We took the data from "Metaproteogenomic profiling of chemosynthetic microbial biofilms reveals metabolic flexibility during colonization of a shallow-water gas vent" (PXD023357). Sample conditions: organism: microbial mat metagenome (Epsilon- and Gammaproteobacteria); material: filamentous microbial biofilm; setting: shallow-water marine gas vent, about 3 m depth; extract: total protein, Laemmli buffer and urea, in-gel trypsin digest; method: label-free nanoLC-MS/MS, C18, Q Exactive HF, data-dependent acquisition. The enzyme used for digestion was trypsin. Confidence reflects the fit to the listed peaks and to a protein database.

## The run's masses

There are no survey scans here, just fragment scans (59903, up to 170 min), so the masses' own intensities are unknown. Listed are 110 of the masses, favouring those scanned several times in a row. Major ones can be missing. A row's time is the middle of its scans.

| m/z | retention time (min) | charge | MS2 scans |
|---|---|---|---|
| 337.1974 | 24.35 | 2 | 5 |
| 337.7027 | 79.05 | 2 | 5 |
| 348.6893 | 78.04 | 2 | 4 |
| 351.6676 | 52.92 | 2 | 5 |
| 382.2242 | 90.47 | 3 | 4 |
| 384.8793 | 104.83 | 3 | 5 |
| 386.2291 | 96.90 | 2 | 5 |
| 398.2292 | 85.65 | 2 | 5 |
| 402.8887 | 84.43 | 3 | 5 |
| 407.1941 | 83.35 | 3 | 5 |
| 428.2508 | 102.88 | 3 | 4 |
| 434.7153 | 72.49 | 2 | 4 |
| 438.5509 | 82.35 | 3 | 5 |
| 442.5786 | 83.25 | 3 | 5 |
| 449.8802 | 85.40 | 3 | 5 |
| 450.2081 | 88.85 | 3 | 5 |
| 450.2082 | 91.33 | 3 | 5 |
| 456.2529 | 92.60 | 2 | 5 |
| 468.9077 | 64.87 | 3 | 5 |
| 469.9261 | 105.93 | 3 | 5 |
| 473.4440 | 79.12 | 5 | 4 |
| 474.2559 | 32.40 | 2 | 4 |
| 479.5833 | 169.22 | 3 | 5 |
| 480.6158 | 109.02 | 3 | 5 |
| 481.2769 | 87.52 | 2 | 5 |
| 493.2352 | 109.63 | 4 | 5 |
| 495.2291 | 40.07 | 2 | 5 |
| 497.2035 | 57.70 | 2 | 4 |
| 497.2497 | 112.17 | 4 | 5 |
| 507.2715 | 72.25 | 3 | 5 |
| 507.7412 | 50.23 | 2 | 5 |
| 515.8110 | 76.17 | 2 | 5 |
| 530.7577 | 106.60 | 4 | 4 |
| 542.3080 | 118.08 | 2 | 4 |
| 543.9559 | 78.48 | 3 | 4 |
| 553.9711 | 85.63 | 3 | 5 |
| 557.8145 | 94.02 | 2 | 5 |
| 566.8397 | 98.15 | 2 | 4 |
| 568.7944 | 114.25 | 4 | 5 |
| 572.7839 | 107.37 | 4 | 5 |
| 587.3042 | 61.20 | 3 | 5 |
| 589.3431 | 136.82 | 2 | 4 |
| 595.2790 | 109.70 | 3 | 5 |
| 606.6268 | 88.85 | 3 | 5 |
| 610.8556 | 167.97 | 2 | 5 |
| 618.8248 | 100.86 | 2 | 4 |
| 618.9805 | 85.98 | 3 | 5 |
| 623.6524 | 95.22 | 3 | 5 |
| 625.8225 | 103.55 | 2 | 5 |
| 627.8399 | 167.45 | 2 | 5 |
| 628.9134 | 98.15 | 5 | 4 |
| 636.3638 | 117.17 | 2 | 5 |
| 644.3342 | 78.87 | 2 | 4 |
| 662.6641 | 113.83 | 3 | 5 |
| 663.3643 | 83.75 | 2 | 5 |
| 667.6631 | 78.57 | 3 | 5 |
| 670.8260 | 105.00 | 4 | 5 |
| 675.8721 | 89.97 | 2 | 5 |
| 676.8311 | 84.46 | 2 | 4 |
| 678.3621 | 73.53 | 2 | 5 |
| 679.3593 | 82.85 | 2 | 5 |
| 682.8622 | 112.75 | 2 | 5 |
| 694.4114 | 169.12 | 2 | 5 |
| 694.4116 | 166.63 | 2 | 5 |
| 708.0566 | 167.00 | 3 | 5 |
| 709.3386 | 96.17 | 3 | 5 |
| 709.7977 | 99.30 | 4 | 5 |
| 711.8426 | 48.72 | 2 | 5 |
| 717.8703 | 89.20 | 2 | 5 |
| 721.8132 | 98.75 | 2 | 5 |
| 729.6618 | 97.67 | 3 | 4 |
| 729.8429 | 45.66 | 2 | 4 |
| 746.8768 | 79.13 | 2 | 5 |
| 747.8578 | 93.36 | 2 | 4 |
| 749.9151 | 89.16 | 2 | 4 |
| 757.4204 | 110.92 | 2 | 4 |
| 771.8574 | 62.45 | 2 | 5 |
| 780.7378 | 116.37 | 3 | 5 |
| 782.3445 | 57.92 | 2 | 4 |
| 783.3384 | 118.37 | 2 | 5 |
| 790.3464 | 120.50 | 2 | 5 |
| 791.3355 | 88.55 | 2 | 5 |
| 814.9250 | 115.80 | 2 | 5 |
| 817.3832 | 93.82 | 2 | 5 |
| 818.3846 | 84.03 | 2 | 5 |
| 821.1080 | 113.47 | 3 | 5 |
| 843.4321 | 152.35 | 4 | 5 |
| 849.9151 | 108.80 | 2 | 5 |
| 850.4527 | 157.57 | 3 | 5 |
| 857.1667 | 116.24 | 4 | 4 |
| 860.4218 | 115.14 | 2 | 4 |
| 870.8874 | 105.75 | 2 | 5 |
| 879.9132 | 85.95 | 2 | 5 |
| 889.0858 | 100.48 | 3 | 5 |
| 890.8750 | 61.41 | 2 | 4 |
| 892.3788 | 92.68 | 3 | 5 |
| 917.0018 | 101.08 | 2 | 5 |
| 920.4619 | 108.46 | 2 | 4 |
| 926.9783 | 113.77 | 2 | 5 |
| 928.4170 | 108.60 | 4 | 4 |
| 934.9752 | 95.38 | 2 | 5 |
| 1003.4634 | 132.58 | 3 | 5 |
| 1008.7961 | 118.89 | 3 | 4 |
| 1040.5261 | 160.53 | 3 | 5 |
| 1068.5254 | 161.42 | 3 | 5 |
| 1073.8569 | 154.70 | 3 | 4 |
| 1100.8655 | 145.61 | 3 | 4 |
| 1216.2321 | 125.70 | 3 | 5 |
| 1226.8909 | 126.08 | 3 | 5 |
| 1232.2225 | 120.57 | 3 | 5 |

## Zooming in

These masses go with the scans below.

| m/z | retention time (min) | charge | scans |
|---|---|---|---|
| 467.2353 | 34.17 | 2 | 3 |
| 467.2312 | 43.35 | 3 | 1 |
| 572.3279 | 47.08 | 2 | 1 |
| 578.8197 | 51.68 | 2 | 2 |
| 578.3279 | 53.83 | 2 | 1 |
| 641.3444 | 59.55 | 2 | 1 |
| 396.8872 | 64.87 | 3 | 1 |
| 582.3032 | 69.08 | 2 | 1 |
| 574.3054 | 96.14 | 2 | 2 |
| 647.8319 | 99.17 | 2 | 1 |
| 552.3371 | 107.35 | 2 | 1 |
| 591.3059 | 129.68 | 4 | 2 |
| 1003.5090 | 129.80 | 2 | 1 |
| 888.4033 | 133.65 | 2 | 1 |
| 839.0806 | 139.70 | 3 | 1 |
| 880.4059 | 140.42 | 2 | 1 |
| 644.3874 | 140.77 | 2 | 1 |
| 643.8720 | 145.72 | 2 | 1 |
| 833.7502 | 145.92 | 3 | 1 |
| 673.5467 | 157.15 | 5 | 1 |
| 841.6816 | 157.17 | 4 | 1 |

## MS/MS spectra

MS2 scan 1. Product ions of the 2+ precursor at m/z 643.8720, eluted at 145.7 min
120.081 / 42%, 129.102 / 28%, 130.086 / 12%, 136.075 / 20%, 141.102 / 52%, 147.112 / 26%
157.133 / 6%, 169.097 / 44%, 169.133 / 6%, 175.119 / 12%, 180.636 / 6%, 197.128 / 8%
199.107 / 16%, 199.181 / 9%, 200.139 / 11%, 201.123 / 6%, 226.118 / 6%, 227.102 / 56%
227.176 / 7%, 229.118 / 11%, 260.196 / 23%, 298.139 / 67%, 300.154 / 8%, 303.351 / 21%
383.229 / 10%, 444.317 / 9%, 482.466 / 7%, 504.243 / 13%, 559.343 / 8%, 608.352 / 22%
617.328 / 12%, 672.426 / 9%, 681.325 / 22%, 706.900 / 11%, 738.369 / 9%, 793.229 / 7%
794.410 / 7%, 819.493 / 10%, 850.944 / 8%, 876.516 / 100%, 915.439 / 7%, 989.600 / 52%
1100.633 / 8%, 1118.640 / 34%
Interpretation: APEIGFIDAILK - high
Interpreted peaks: 147.112 y1; 260.196 y2; 444.317 y4; 559.343 y5; 672.426 y6; 819.493 y7; 876.516 y8; 989.600 y9; 1118.640 y10; 608.352 y11^2+; 169.097 b2; 298.139 b3; 129.102 y1-H2O; 130.086 y1-NH3; 1100.633 y10-H2O; 141.102 a2; 199.107 internal PE-CO; 199.181 internal IL-CO; 201.123 internal ID-CO; 227.102 internal PE; 227.176 internal IL; 229.118 internal ID; 300.154 internal EIG; 120.081 F immonium

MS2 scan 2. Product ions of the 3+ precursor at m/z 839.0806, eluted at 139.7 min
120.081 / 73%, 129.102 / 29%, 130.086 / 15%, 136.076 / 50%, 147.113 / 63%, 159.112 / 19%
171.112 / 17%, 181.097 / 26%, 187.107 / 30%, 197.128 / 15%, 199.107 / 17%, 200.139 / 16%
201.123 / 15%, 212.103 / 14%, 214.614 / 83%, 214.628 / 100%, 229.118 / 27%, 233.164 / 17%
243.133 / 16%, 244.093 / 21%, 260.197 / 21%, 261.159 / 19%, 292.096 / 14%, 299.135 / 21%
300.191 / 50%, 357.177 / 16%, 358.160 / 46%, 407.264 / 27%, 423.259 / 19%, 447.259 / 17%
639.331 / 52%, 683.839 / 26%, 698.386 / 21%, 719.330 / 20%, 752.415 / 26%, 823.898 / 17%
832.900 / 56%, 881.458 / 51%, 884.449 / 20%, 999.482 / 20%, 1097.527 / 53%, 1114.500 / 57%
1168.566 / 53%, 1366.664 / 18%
Interpretation: SVLFIM[Oxidation]GSPGGSPTASEELSEYLK - high
Interpreted peaks: 147.113 y1; 260.197 y2; 423.259 y3; 639.331 y5; 752.415 y6; 881.458 y7; 1097.527 y9; 1168.566 y10; 1366.664 y12; 683.839 y12^2+; 832.900 y16^2+; 187.107 b2; 300.191 b3; 447.259 b4; 129.102 y1-H2O; 130.086 y1-NH3; 823.898 y16-H2O^2+; 159.112 a2; 171.112 internal PT-CO; 181.097 internal PT-H2O; 199.107 internal PT; 201.123 internal LS; 212.103 internal PGG; 233.164 internal LF-CO; 243.133 internal EL; 261.159 internal LF; 292.096 internal M[Oxidation]GS; 299.135 internal GSPG; 357.177 internal SPTA; 120.081 F immonium; 136.076 Y immonium

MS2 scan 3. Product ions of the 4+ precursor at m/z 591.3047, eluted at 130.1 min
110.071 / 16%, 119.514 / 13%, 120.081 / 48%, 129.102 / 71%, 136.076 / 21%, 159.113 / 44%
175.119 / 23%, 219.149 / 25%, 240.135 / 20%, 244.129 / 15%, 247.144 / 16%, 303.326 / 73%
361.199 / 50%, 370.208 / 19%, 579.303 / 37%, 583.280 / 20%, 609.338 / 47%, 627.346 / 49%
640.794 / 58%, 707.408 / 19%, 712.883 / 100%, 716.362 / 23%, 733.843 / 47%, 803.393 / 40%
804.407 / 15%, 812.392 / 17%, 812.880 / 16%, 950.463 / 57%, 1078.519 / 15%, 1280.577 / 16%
Interpretation: EKGVNVIGVSVDSQFSHFAWR - high
Interpreted peaks: 175.119 y1; 361.199 y2; 579.303 y4; 716.362 y5; 803.393 y6; 950.463 y7; 1078.519 y8; 583.280 y9^2+; 1280.577 y10; 640.794 y10^2+; 733.843 y12^2+; 627.346 b6; 240.135 b2-H2O; 609.338 b6-H2O; 244.129 internal GVS; 370.208 internal GVNV; 110.071 H immonium; 120.081 F immonium

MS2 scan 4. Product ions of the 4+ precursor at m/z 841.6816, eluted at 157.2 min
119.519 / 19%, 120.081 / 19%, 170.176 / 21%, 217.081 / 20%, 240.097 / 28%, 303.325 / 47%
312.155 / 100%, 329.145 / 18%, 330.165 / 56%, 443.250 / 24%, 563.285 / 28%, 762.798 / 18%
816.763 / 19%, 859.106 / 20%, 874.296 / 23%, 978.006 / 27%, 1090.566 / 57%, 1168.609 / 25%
Interpretation: DTLIEQAEQGVDYFTIHAGLLLHHVPM[Oxidation]TAK - low
Interpreted peaks: 563.285 y5; 1090.566 y19^2+; 1168.609 y21^2+; 217.081 b2; 330.165 b3; 443.250 b4; 312.155 b3-H2O; 329.145 internal EQA; 120.081 F immonium

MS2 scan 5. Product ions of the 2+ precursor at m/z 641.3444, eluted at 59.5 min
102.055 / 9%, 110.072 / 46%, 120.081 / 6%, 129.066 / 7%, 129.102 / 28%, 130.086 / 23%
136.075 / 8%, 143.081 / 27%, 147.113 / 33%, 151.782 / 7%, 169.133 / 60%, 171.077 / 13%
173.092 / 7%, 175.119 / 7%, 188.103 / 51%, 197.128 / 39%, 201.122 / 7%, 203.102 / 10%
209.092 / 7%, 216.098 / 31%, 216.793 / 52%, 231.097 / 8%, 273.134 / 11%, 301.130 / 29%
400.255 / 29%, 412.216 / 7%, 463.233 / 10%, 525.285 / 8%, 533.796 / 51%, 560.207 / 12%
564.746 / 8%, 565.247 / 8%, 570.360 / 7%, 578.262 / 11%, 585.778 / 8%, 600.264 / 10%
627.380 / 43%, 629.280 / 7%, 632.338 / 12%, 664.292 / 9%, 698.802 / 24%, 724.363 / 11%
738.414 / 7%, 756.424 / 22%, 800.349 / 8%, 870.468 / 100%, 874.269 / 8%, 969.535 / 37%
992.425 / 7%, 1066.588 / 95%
Interpretation: NTPVNEGGLGPVK - high
Interpreted peaks: 147.113 y1; 400.255 y4; 570.360 y6; 627.380 y7; 756.424 y8; 870.468 y9; 969.535 y10; 1066.588 y11; 533.796 y11^2+; 216.098 b2; 412.216 b4; 129.102 y1-H2O; 130.086 y1-NH3; 738.414 y8-H2O; 525.285 y11-NH3^2+; 188.103 a2; 632.338 parent-H2O^2+; 169.133 internal PV-CO; 197.128 internal PV; 102.055 E immonium

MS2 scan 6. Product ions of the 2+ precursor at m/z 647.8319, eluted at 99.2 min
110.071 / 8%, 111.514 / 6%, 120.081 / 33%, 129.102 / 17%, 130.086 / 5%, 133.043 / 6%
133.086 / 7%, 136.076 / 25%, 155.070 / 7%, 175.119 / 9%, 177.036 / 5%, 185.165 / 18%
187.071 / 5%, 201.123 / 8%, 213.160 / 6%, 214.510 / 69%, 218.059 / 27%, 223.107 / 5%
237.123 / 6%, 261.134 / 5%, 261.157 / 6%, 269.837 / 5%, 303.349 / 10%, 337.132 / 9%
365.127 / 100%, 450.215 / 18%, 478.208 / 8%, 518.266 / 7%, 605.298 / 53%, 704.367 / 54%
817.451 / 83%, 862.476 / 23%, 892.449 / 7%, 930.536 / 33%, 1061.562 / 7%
Interpretation: C[Carbamidomethyl]GFIIVSASGGAR - high
Interpreted peaks: 175.119 y1; 518.266 y6; 605.298 y7; 704.367 y8; 817.451 y9; 930.536 y10; 218.059 b2; 365.127 b3; 478.208 b4; 133.043 a1; 337.132 a3; 450.215 a4; 185.165 internal IV-CO; 213.160 internal IV; 261.157 internal FI; 120.081 F immonium

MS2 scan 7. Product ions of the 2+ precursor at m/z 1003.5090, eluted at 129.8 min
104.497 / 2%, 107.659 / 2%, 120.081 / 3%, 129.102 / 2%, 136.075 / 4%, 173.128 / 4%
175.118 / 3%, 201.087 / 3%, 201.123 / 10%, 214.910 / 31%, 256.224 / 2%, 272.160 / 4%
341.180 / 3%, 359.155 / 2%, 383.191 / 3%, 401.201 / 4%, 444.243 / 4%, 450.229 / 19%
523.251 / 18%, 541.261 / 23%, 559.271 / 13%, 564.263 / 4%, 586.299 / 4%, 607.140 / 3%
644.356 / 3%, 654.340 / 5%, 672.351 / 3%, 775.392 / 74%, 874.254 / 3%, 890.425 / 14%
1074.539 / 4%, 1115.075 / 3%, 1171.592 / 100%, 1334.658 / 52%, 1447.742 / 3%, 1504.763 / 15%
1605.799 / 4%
Interpretation: SIAETGIYPAIDPLDSTSR - high
Interpreted peaks: 175.118 y1; 450.229 y4; 775.392 y7; 890.425 y8; 1074.539 y10; 1171.592 y11; 586.299 y11^2+; 1334.658 y12; 1447.742 y13; 1504.763 y14; 1605.799 y15; 201.123 b2; 272.160 b3; 401.201 b4; 559.271 b6; 672.351 b7; 383.191 b4-H2O; 541.261 b6-H2O; 654.340 b7-H2O; 173.128 a2; 644.356 a7; 201.087 internal AE; 359.155 internal AETG; 136.075 Y immonium

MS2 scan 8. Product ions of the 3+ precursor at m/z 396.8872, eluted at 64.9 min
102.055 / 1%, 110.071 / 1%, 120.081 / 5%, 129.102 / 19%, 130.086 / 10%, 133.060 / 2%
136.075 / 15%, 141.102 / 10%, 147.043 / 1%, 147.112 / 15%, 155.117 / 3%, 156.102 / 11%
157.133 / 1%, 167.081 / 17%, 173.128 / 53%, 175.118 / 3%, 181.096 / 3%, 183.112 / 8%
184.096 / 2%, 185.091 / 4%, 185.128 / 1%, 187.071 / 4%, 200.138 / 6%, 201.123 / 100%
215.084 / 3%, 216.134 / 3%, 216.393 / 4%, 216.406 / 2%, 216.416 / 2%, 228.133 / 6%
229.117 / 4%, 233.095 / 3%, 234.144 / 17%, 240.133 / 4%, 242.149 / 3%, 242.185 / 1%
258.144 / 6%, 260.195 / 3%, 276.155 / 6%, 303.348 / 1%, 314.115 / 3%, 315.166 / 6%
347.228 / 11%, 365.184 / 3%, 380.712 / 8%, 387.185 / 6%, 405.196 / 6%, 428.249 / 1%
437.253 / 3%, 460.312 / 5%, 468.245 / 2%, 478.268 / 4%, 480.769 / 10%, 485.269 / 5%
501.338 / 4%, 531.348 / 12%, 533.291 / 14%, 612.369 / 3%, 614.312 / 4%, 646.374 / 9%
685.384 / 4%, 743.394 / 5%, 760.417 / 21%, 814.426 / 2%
Interpretation: DISLNIKEEK - high
Interpreted peaks: 147.112 y1; 276.155 y2; 405.196 y3; 533.291 y4; 646.374 y5; 760.417 y6; 380.712 y6^2+; 437.253 y7^2+; 480.769 y8^2+; 229.117 b2; 129.102 y1-H2O; 130.086 y1-NH3; 258.144 y2-H2O; 387.185 y3-H2O; 743.394 y6-NH3; 428.249 y7-H2O^2+; 201.123 a2; 200.138 internal LN-CO; 228.133 internal LN; 242.185 internal IK; 315.166 internal SLN; 485.269 internal NIKE; 102.055 E immonium

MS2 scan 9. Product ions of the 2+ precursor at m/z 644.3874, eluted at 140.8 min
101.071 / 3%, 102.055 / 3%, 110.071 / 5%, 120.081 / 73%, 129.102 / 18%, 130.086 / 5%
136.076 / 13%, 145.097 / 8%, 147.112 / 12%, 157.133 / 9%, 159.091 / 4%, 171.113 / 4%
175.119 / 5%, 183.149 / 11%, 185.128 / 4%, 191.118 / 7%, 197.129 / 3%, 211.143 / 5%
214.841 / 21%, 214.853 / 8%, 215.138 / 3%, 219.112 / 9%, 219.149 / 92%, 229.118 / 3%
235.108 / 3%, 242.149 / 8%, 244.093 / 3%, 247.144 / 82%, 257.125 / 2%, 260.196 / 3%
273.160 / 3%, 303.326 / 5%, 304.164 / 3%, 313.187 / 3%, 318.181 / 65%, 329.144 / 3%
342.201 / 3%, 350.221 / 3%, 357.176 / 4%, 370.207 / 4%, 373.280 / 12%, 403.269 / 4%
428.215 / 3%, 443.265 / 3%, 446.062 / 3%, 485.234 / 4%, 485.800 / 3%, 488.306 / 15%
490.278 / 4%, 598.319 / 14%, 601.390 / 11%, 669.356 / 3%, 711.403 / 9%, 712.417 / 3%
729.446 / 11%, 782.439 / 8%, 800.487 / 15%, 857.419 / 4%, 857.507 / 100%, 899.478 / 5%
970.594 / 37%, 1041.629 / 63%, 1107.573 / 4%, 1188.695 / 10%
Interpretation: VFALGAQLDLLK - high
Interpreted peaks: 147.112 y1; 260.196 y2; 373.280 y3; 488.306 y4; 601.390 y5; 729.446 y6; 800.487 y7; 857.507 y8; 970.594 y9; 485.800 y9^2+; 1041.629 y10; 1188.695 y11; 247.144 b2; 318.181 b3; 129.102 y1-H2O; 130.086 y1-NH3; 712.417 y6-NH3; 219.149 a2; 157.133 internal AL-CO; 171.113 internal LG; 185.128 internal AL; 191.118 internal FA-CO; 219.112 internal FA; 229.118 internal LD; 242.149 internal QL; 257.125 internal GAQ; 313.187 internal AQL; 342.201 internal LDL; 357.176 internal QLD; 370.207 internal LGAQ; 428.215 internal AQLD; 101.071 Q immonium; 120.081 F immonium

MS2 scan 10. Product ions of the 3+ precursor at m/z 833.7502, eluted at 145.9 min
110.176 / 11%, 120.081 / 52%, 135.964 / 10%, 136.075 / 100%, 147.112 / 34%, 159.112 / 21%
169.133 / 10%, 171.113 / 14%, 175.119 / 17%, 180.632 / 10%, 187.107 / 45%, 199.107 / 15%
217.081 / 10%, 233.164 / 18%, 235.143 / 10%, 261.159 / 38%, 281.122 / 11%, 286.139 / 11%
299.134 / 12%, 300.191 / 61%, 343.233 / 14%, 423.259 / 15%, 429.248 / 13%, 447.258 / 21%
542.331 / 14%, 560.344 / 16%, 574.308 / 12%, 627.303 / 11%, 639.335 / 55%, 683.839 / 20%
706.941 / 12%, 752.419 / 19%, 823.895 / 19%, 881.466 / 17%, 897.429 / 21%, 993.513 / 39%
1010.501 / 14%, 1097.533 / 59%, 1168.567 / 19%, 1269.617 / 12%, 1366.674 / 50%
Compared with scan 2, this peptide measures about 15.99 Da lighter. Recurring here: that scan's y3, y5, y6, y7, y9, y10, y12 and y12^2+.
Interpretation: SVLFIMGSPGGSPTASEELSEYLK - high
Interpreted peaks: 147.112 y1; 423.259 y3; 639.335 y5; 752.419 y6; 881.466 y7; 1010.501 y8; 1097.533 y9; 1168.567 y10; 1269.617 y11; 1366.674 y12; 683.839 y12^2+; 187.107 b2; 300.191 b3; 447.258 b4; 560.344 b5; 823.895 y16-H2O^2+; 429.248 b4-H2O; 542.331 b5-H2O; 159.112 a2; 171.113 internal PT-CO; 199.107 internal PT; 217.081 internal SE; 233.164 internal LF-CO; 261.159 internal LF; 286.139 internal SPT; 299.134 internal GSPG; 120.081 F immonium; 136.075 Y immonium

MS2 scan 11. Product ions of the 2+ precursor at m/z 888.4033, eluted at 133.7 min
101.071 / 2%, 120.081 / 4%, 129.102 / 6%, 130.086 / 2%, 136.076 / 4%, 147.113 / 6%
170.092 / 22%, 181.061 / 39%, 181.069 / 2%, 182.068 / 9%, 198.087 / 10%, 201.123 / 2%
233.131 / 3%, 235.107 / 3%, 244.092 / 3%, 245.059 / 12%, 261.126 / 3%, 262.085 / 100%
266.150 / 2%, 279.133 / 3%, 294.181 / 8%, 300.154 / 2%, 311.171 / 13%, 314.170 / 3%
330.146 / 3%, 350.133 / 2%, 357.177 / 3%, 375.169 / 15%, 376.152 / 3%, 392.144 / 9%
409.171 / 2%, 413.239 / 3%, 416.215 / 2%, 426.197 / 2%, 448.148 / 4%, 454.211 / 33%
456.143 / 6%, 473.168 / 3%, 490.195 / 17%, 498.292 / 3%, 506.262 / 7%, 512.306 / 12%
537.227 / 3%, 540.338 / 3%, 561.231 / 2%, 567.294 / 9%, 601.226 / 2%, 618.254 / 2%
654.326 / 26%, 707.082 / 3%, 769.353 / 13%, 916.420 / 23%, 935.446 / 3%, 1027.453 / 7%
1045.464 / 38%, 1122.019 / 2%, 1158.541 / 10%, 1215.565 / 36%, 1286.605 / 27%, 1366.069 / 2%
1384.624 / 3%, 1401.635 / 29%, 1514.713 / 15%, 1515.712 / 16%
Interpretation: NM[Oxidation]LDAGIEFDSLC[Carbamidomethyl]FK - high
Interpreted peaks: 147.113 y1; 294.181 y2; 454.211 y3; 567.294 y4; 654.326 y5; 769.353 y6; 916.420 y7; 1045.464 y8; 1158.541 y9; 1215.565 y10; 1286.605 y11; 1401.635 y12; 1514.713 y13; 262.085 b2; 375.169 b3; 490.195 b4; 561.231 b5; 618.254 b6; 129.102 y1-H2O; 130.086 y1-NH3; 1027.453 y8-H2O; 198.087 b2-CH4SO; 245.059 b2-NH3; 311.171 b3-CH4SO; 426.197 b4-CH4SO; 473.168 b4-NH3; 601.226 b6-NH3; 201.123 internal SL; 233.131 internal M[Oxidation]L-CO; 244.092 internal DAG; 261.126 internal M[Oxidation]L; 300.154 internal LDA; 350.133 internal FDS; 357.177 internal LDAG; 376.152 internal M[Oxidation]LD; 392.144 internal EFD; 120.081 F immonium; 1515.712 y13 M+1

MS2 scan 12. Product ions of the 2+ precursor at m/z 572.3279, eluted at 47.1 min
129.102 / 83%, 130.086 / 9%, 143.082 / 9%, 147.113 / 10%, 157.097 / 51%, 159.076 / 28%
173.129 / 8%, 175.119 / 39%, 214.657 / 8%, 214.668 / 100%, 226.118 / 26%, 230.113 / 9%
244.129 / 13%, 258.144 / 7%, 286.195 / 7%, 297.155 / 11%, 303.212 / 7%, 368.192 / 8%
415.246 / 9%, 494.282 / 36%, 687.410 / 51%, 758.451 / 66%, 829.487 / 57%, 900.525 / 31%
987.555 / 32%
Interpretation: GVSAAADGVIKR - high
Interpreted peaks: 175.119 y1; 303.212 y2; 687.410 y6; 758.451 y7; 829.487 y8; 415.246 y8^2+; 900.525 y9; 987.555 y10; 494.282 y10^2+; 157.097 b2; 244.129 b3; 226.118 b3-H2O; 297.155 b4-H2O; 368.192 b5-H2O; 129.102 a2; 143.082 internal AA; 159.076 internal SA; 230.113 internal SAA; 258.144 internal VSA

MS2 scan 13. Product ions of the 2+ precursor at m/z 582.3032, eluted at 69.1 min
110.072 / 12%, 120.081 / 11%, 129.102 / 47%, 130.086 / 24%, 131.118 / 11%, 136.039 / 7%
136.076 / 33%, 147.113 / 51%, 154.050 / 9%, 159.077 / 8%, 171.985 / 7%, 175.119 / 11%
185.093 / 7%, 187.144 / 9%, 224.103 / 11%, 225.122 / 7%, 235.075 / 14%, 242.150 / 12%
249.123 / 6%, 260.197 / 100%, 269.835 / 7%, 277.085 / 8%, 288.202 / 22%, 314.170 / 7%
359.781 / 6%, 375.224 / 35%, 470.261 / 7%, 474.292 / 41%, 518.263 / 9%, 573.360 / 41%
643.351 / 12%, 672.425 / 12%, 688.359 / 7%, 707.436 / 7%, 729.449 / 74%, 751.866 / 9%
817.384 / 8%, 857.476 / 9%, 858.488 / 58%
Interpretation: ASM[Oxidation]EGVVVDIK - high
Interpreted peaks: 147.113 y1; 260.197 y2; 375.224 y3; 474.292 y4; 573.360 y5; 672.425 y6; 729.449 y7; 858.488 y8; 159.077 b2; 129.102 y1-H2O; 130.086 y1-NH3; 235.075 internal SM[Oxidation]; 277.085 internal M[Oxidation]E; 314.170 internal VVD

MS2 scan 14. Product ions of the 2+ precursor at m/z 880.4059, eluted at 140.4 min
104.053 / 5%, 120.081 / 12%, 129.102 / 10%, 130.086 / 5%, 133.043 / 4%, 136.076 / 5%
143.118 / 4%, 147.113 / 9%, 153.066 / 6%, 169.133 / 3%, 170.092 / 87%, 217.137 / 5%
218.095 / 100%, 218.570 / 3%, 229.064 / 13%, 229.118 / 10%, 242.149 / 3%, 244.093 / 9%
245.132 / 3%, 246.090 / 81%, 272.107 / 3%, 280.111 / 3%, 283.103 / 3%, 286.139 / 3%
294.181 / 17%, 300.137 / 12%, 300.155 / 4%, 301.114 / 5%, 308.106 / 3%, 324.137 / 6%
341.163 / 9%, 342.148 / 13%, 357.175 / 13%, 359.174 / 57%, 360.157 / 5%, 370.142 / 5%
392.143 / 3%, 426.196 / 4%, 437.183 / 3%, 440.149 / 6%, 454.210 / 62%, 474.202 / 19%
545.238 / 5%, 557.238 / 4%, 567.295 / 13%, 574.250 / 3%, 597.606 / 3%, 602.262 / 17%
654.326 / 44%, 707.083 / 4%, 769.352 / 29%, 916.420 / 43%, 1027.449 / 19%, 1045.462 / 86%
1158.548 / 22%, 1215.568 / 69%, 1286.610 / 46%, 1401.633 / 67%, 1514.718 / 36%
Relative to scan 11, this peptide measures about 15.99 Da lighter. Shared peaks include scan 11's y6, y7, y8, y9, y10, y11, y12 and y13. Moved by the same mass: scan 11's b2 to 246.090, b3 to 359.174, b4 to 474.202, b5 to 545.238, b6 to 602.262.
Interpretation: NMLDAGIEFDSLC[Carbamidomethyl]FK - high
Interpreted peaks: 147.113 y1; 294.181 y2; 454.210 y3; 567.295 y4; 654.326 y5; 769.352 y6; 916.420 y7; 1045.462 y8; 1158.548 y9; 1215.568 y10; 1286.610 y11; 1401.633 y12; 1514.718 y13; 246.090 b2; 359.174 b3; 474.202 b4; 545.238 b5; 602.262 b6; 129.102 y1-H2O; 130.086 y1-NH3; 437.183 y3-NH3; 1027.449 y8-H2O; 229.064 b2-NH3; 341.163 b3-H2O; 342.148 b3-NH3; 218.095 a2; 217.137 internal ML-CO; 229.118 internal LD; 242.149 internal AGI; 244.093 internal DAG; 245.132 internal ML; 280.111 internal C[Carbamidomethyl]F-CO; 300.155 internal LDA; 308.106 internal C[Carbamidomethyl]F; 357.175 internal LDAG; 360.157 internal MLD; 392.143 internal EFD; 104.053 M immonium; 120.081 F immonium; 133.043 C(cam) immonium

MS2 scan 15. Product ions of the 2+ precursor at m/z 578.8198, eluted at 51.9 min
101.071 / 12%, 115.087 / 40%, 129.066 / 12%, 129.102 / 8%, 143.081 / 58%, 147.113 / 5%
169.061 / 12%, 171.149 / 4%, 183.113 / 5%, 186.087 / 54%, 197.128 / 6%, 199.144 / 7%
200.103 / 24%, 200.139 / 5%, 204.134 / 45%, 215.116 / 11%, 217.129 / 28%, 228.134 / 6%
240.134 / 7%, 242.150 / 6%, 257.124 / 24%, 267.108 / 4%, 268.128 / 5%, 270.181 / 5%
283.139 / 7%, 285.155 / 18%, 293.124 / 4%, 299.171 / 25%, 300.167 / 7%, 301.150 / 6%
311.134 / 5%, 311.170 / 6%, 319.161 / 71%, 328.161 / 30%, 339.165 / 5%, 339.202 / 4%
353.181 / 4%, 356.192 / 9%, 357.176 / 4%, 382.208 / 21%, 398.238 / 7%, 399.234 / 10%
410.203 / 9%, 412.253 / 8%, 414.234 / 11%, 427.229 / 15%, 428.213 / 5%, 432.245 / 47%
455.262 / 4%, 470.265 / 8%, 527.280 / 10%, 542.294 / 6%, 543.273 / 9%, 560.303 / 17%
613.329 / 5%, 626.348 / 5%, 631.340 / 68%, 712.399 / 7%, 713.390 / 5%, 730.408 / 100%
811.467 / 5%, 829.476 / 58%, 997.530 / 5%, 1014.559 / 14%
Interpretation: AAGQVVAQLN[Deamidated]GK - low / AAGQVVAQIN[Deamidated]GK - low
I/L variants: identical fragment masses.
Interpreted peaks for the first candidate: 147.113 y1; 204.134 y2; 319.161 y3; 432.245 y4; 560.303 y5; 631.340 y6; 730.408 y7; 829.476 y8; 1014.559 y10; 143.081 b2; 200.103 b3; 328.161 b4; 427.229 b5; 129.102 y1-H2O; 301.150 y3-H2O; 414.234 y4-H2O; 543.273 y5-NH3; 997.530 y10-NH3; 311.134 b4-NH3; 410.203 b5-NH3; 115.087 a2; 300.167 a4; 399.234 a5; 129.066 internal AG; 171.149 internal VV-CO; 186.087 internal GQ; 199.144 internal VV; 200.139 internal QV-CO; 228.134 internal QV; 242.150 internal QL; 257.124 internal AGQ; 270.181 internal VVA; 285.155 internal GQV; 299.171 internal VAQ; 356.192 internal AGQV; 357.176 internal QLN[Deamidated]; 398.238 internal QVVA; 412.253 internal VAQL; 428.213 internal AQLN[Deamidated]; 101.071 Q immonium

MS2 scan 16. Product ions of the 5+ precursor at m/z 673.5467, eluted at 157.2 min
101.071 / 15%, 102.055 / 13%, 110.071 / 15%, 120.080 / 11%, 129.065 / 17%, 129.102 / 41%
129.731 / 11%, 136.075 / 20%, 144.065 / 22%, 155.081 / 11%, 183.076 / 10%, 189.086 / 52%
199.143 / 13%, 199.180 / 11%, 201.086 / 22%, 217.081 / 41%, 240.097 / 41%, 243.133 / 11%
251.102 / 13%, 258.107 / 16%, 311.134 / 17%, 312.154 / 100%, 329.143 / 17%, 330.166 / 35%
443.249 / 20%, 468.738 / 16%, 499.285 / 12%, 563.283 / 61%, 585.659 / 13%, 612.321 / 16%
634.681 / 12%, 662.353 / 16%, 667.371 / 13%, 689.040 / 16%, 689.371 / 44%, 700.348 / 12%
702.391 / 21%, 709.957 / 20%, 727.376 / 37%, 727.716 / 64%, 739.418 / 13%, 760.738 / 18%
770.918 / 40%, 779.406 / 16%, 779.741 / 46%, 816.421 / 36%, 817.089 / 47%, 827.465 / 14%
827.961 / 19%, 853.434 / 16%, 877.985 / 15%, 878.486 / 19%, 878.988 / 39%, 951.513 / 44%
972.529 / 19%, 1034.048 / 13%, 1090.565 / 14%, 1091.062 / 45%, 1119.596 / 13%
Interpretation: DTLIEQAEQGVDYFTIHAGLLLHHVPM[Oxidation]TAK - high
Interpreted peaks: 563.283 y5; 662.353 y6; 468.738 y8^2+; 702.391 y13^2+; 770.918 y14^2+; 827.465 y15^2+; 877.985 y16^2+; 585.659 y16^3+; 951.513 y17^2+; 634.681 y17^3+; 689.040 y18^3+; 1090.565 y19^2+; 727.376 y19^3+; 779.406 y21^3+; 217.081 b2; 330.166 b3; 443.249 b4; 700.348 b6; 129.102 y1-H2O; 499.285 y5-CH4SO; 312.154 b3-H2O; 189.086 a2; 129.065 internal AG; 183.076 internal AE-H2O; 201.086 internal AE; 240.097 internal EQ-H2O; 243.133 internal IE; 258.107 internal EQ; 311.134 internal EQA-H2O; 329.143 internal EQA; 101.071 Q immonium; 102.055 E immonium; 110.071 H immonium; 120.080 F immonium; 136.075 Y immonium; 727.716 y19^3+ M+1; 827.961 y15^2+ M+1; 878.486 y16^2+ M+1; 878.988 y16^2+ M+2

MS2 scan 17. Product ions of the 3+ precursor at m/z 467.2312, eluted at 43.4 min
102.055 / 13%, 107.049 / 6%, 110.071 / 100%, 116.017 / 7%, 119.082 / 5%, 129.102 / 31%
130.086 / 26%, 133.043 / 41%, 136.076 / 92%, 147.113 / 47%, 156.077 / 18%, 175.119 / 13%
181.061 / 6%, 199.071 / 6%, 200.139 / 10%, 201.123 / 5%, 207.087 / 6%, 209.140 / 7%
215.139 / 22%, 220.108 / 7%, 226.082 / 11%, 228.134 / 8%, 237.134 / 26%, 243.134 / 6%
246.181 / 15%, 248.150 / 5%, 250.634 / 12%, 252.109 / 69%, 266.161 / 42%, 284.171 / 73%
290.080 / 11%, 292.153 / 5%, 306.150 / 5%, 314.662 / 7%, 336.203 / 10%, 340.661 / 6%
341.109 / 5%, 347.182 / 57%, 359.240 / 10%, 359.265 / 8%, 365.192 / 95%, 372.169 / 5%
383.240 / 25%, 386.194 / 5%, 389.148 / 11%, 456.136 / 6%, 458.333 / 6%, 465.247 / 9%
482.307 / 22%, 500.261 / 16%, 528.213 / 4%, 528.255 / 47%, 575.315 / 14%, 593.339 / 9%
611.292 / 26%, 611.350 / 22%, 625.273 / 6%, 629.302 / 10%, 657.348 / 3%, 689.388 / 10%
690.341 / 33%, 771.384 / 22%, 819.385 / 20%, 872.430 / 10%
Interpretation: HNLYTC[Carbamidomethyl]EVVHK - high
Interpreted peaks: 147.113 y1; 284.171 y2; 383.240 y3; 482.307 y4; 611.350 y5; 771.384 y6; 386.194 y6^2+; 872.430 y7; 252.109 b2; 365.192 b3; 528.255 b4; 629.302 b5; 129.102 y1-H2O; 130.086 y1-NH3; 266.161 y2-H2O; 593.339 y5-H2O; 347.182 b3-H2O; 611.292 b5-H2O; 306.150 b5-H2O^2+; 500.261 a4; 200.139 internal NL-CO; 209.140 internal VH-CO; 228.134 internal NL; 237.134 internal VH; 290.080 internal C[Carbamidomethyl]E; 336.203 internal VVH; 389.148 internal C[Carbamidomethyl]EV; 465.247 internal EVVH; 102.055 E immonium; 110.071 H immonium; 133.043 C(cam) immonium; 136.076 Y immonium

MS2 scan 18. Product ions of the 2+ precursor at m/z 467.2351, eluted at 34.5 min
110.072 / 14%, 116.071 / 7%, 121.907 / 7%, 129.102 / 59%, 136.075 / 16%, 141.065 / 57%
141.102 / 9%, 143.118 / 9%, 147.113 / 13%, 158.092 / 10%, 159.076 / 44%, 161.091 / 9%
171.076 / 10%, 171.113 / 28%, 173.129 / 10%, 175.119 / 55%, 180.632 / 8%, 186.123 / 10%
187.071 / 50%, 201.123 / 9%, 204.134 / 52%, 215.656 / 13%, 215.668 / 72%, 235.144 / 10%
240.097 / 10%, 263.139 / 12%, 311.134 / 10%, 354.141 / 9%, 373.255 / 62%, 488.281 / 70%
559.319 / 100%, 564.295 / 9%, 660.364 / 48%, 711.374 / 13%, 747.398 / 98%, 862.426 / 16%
Interpretation: ADSTADVVR - high
Interpreted peaks: 175.119 y1; 373.255 y3; 488.281 y4; 559.319 y5; 660.364 y6; 747.398 y7; 862.426 y8; 187.071 b2; 158.092 y1-NH3; 159.076 a2

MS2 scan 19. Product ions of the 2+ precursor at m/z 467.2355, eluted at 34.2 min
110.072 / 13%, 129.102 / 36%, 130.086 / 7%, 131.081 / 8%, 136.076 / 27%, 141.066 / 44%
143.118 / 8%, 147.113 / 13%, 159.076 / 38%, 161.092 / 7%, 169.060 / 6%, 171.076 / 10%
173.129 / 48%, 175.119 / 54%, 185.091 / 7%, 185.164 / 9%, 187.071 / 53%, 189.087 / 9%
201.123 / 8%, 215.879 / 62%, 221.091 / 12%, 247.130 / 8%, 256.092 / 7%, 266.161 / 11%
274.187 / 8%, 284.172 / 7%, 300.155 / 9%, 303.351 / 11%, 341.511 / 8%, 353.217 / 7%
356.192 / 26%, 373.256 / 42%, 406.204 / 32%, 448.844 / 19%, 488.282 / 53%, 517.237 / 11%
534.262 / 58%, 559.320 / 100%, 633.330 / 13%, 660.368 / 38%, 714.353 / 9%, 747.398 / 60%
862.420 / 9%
Same precursor as scan 18 and at about the same time. The peaks in common include scan 18's b2, y1, y3, y4, y5, y6, y7 and y8.
Interpretation: ADSTADVVR - high
Interpreted peaks: 175.119 y1; 274.187 y2; 373.256 y3; 488.282 y4; 559.320 y5; 660.368 y6; 747.398 y7; 862.420 y8; 187.071 b2; 169.060 b2-H2O; 256.092 b3-H2O; 159.076 a2; 161.092 internal ST-CO; 171.076 internal ST-H2O; 189.087 internal ST

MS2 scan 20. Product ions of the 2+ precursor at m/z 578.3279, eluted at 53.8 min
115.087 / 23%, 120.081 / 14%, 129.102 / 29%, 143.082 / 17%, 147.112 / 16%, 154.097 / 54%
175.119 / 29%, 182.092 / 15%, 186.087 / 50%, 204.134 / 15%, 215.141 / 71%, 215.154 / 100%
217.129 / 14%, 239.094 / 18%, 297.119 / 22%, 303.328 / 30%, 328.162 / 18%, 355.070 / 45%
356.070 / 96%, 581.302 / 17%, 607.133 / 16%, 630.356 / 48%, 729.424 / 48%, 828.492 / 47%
Interpretation: AAGQVVAQLNGK - low / AAGQVVAQINGK - low
I/L variants: identical fragment masses.
Interpreted peaks for the first candidate: 147.112 y1; 204.134 y2; 630.356 y6; 729.424 y7; 828.492 y8; 143.082 b2; 328.162 b4; 129.102 y1-H2O; 182.092 b3-H2O; 115.087 a2

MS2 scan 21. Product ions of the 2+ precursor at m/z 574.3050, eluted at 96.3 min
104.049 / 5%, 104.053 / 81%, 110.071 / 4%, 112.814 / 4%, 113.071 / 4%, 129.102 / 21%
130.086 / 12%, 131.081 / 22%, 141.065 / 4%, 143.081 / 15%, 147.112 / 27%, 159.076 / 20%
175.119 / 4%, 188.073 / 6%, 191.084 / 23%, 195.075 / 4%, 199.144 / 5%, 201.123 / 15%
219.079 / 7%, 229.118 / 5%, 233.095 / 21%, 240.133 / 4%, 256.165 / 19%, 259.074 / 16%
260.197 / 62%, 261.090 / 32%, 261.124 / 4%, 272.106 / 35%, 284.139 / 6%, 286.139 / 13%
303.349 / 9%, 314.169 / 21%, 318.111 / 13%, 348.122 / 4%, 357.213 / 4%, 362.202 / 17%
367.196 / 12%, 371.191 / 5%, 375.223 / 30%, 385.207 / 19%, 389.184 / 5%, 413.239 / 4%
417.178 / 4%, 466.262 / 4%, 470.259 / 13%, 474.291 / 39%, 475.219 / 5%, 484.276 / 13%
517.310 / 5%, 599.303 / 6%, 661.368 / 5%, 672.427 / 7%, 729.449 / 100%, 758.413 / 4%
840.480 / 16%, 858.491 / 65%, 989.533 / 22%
Relative to scan 13, this peptide measures about 16.00 Da lighter. The peaks in common include scan 13's b2, y1, y2, y3, y4, y6, y7 and y8.
Interpretation: ASMEGVVVDIK - high
Interpreted peaks: 147.112 y1; 260.197 y2; 375.223 y3; 474.291 y4; 672.427 y6; 729.449 y7; 858.491 y8; 989.533 y9; 159.076 b2; 129.102 y1-H2O; 130.086 y1-NH3; 357.213 y3-H2O; 840.480 y8-H2O; 141.065 b2-H2O; 272.106 b3-H2O; 131.081 a2; 191.084 internal SM-CO; 199.144 internal VV; 201.123 internal DI-CO; 219.079 internal SM; 229.118 internal DI; 233.095 internal ME-CO; 256.165 internal GVV; 261.090 internal ME; 286.139 internal EGV; 314.169 internal VVD; 318.111 internal MEG; 348.122 internal SME; 385.207 internal EGVV; 413.239 internal VVVD; 417.178 internal MEGV; 104.053 M immonium

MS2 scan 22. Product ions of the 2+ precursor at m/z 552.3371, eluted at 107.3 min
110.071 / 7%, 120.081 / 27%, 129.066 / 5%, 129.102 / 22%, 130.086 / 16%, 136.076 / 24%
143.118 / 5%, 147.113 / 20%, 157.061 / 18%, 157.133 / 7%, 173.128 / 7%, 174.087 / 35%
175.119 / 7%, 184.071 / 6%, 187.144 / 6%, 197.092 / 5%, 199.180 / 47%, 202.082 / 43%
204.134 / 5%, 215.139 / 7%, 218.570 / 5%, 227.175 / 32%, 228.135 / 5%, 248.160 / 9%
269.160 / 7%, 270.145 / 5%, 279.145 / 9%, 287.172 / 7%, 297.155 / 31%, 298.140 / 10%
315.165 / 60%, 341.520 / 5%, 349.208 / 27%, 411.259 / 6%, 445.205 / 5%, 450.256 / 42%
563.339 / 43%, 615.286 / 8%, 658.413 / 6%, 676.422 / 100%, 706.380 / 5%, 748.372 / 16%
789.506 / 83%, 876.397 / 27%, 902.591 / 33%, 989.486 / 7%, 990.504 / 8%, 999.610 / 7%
Interpretation: NSLILLTTTK - high
Interpreted peaks: 147.113 y1; 248.160 y2; 349.208 y3; 450.256 y4; 563.339 y5; 676.422 y6; 789.506 y7; 902.591 y8; 202.082 b2; 315.165 b3; 129.102 y1-H2O; 130.086 y1-NH3; 658.413 y6-H2O; 184.071 b2-H2O; 297.155 b3-H2O; 298.140 b3-NH3; 174.087 a2; 287.172 a3; 187.144 internal LT-CO; 199.180 internal LI-CO; 215.139 internal LT; 227.175 internal LI

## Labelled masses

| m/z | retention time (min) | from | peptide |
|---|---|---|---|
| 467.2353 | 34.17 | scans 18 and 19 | ADSTADVVR |
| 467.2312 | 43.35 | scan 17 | HNLYTC[Carbamidomethyl]EVVHK |
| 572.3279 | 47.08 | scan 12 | GVSAAADGVIKR |
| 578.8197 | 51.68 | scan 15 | AAGQVVAQLN[Deamidated]GK (I or L uncertain) |
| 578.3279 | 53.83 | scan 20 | AAGQVVAQLNGK (I or L uncertain) |
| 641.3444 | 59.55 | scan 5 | NTPVNEGGLGPVK |
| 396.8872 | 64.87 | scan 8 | DISLNIKEEK |
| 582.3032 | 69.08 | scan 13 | ASM[Oxidation]EGVVVDIK |
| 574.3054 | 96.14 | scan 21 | ASMEGVVVDIK |
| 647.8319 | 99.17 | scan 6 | C[Carbamidomethyl]GFIIVSASGGAR |
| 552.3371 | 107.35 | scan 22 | NSLILLTTTK |
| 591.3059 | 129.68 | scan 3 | EKGVNVIGVSVDSQFSHFAWR |
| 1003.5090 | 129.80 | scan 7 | SIAETGIYPAIDPLDSTSR |
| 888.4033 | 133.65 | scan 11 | NM[Oxidation]LDAGIEFDSLC[Carbamidomethyl]FK |
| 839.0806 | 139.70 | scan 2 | SVLFIM[Oxidation]GSPGGSPTASEELSEYLK |
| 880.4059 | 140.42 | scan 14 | NMLDAGIEFDSLC[Carbamidomethyl]FK |
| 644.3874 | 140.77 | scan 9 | VFALGAQLDLLK |
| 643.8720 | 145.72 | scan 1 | APEIGFIDAILK |
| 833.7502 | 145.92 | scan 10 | SVLFIMGSPGGSPTASEELSEYLK |
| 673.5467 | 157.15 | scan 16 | DTLIEQAEQGVDYFTIHAGLLLHHVPM[Oxidation]TAK |
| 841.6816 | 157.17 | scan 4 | DTLIEQAEQGVDYFTIHAGLLLHHVPM[Oxidation]TAK (uncertain) |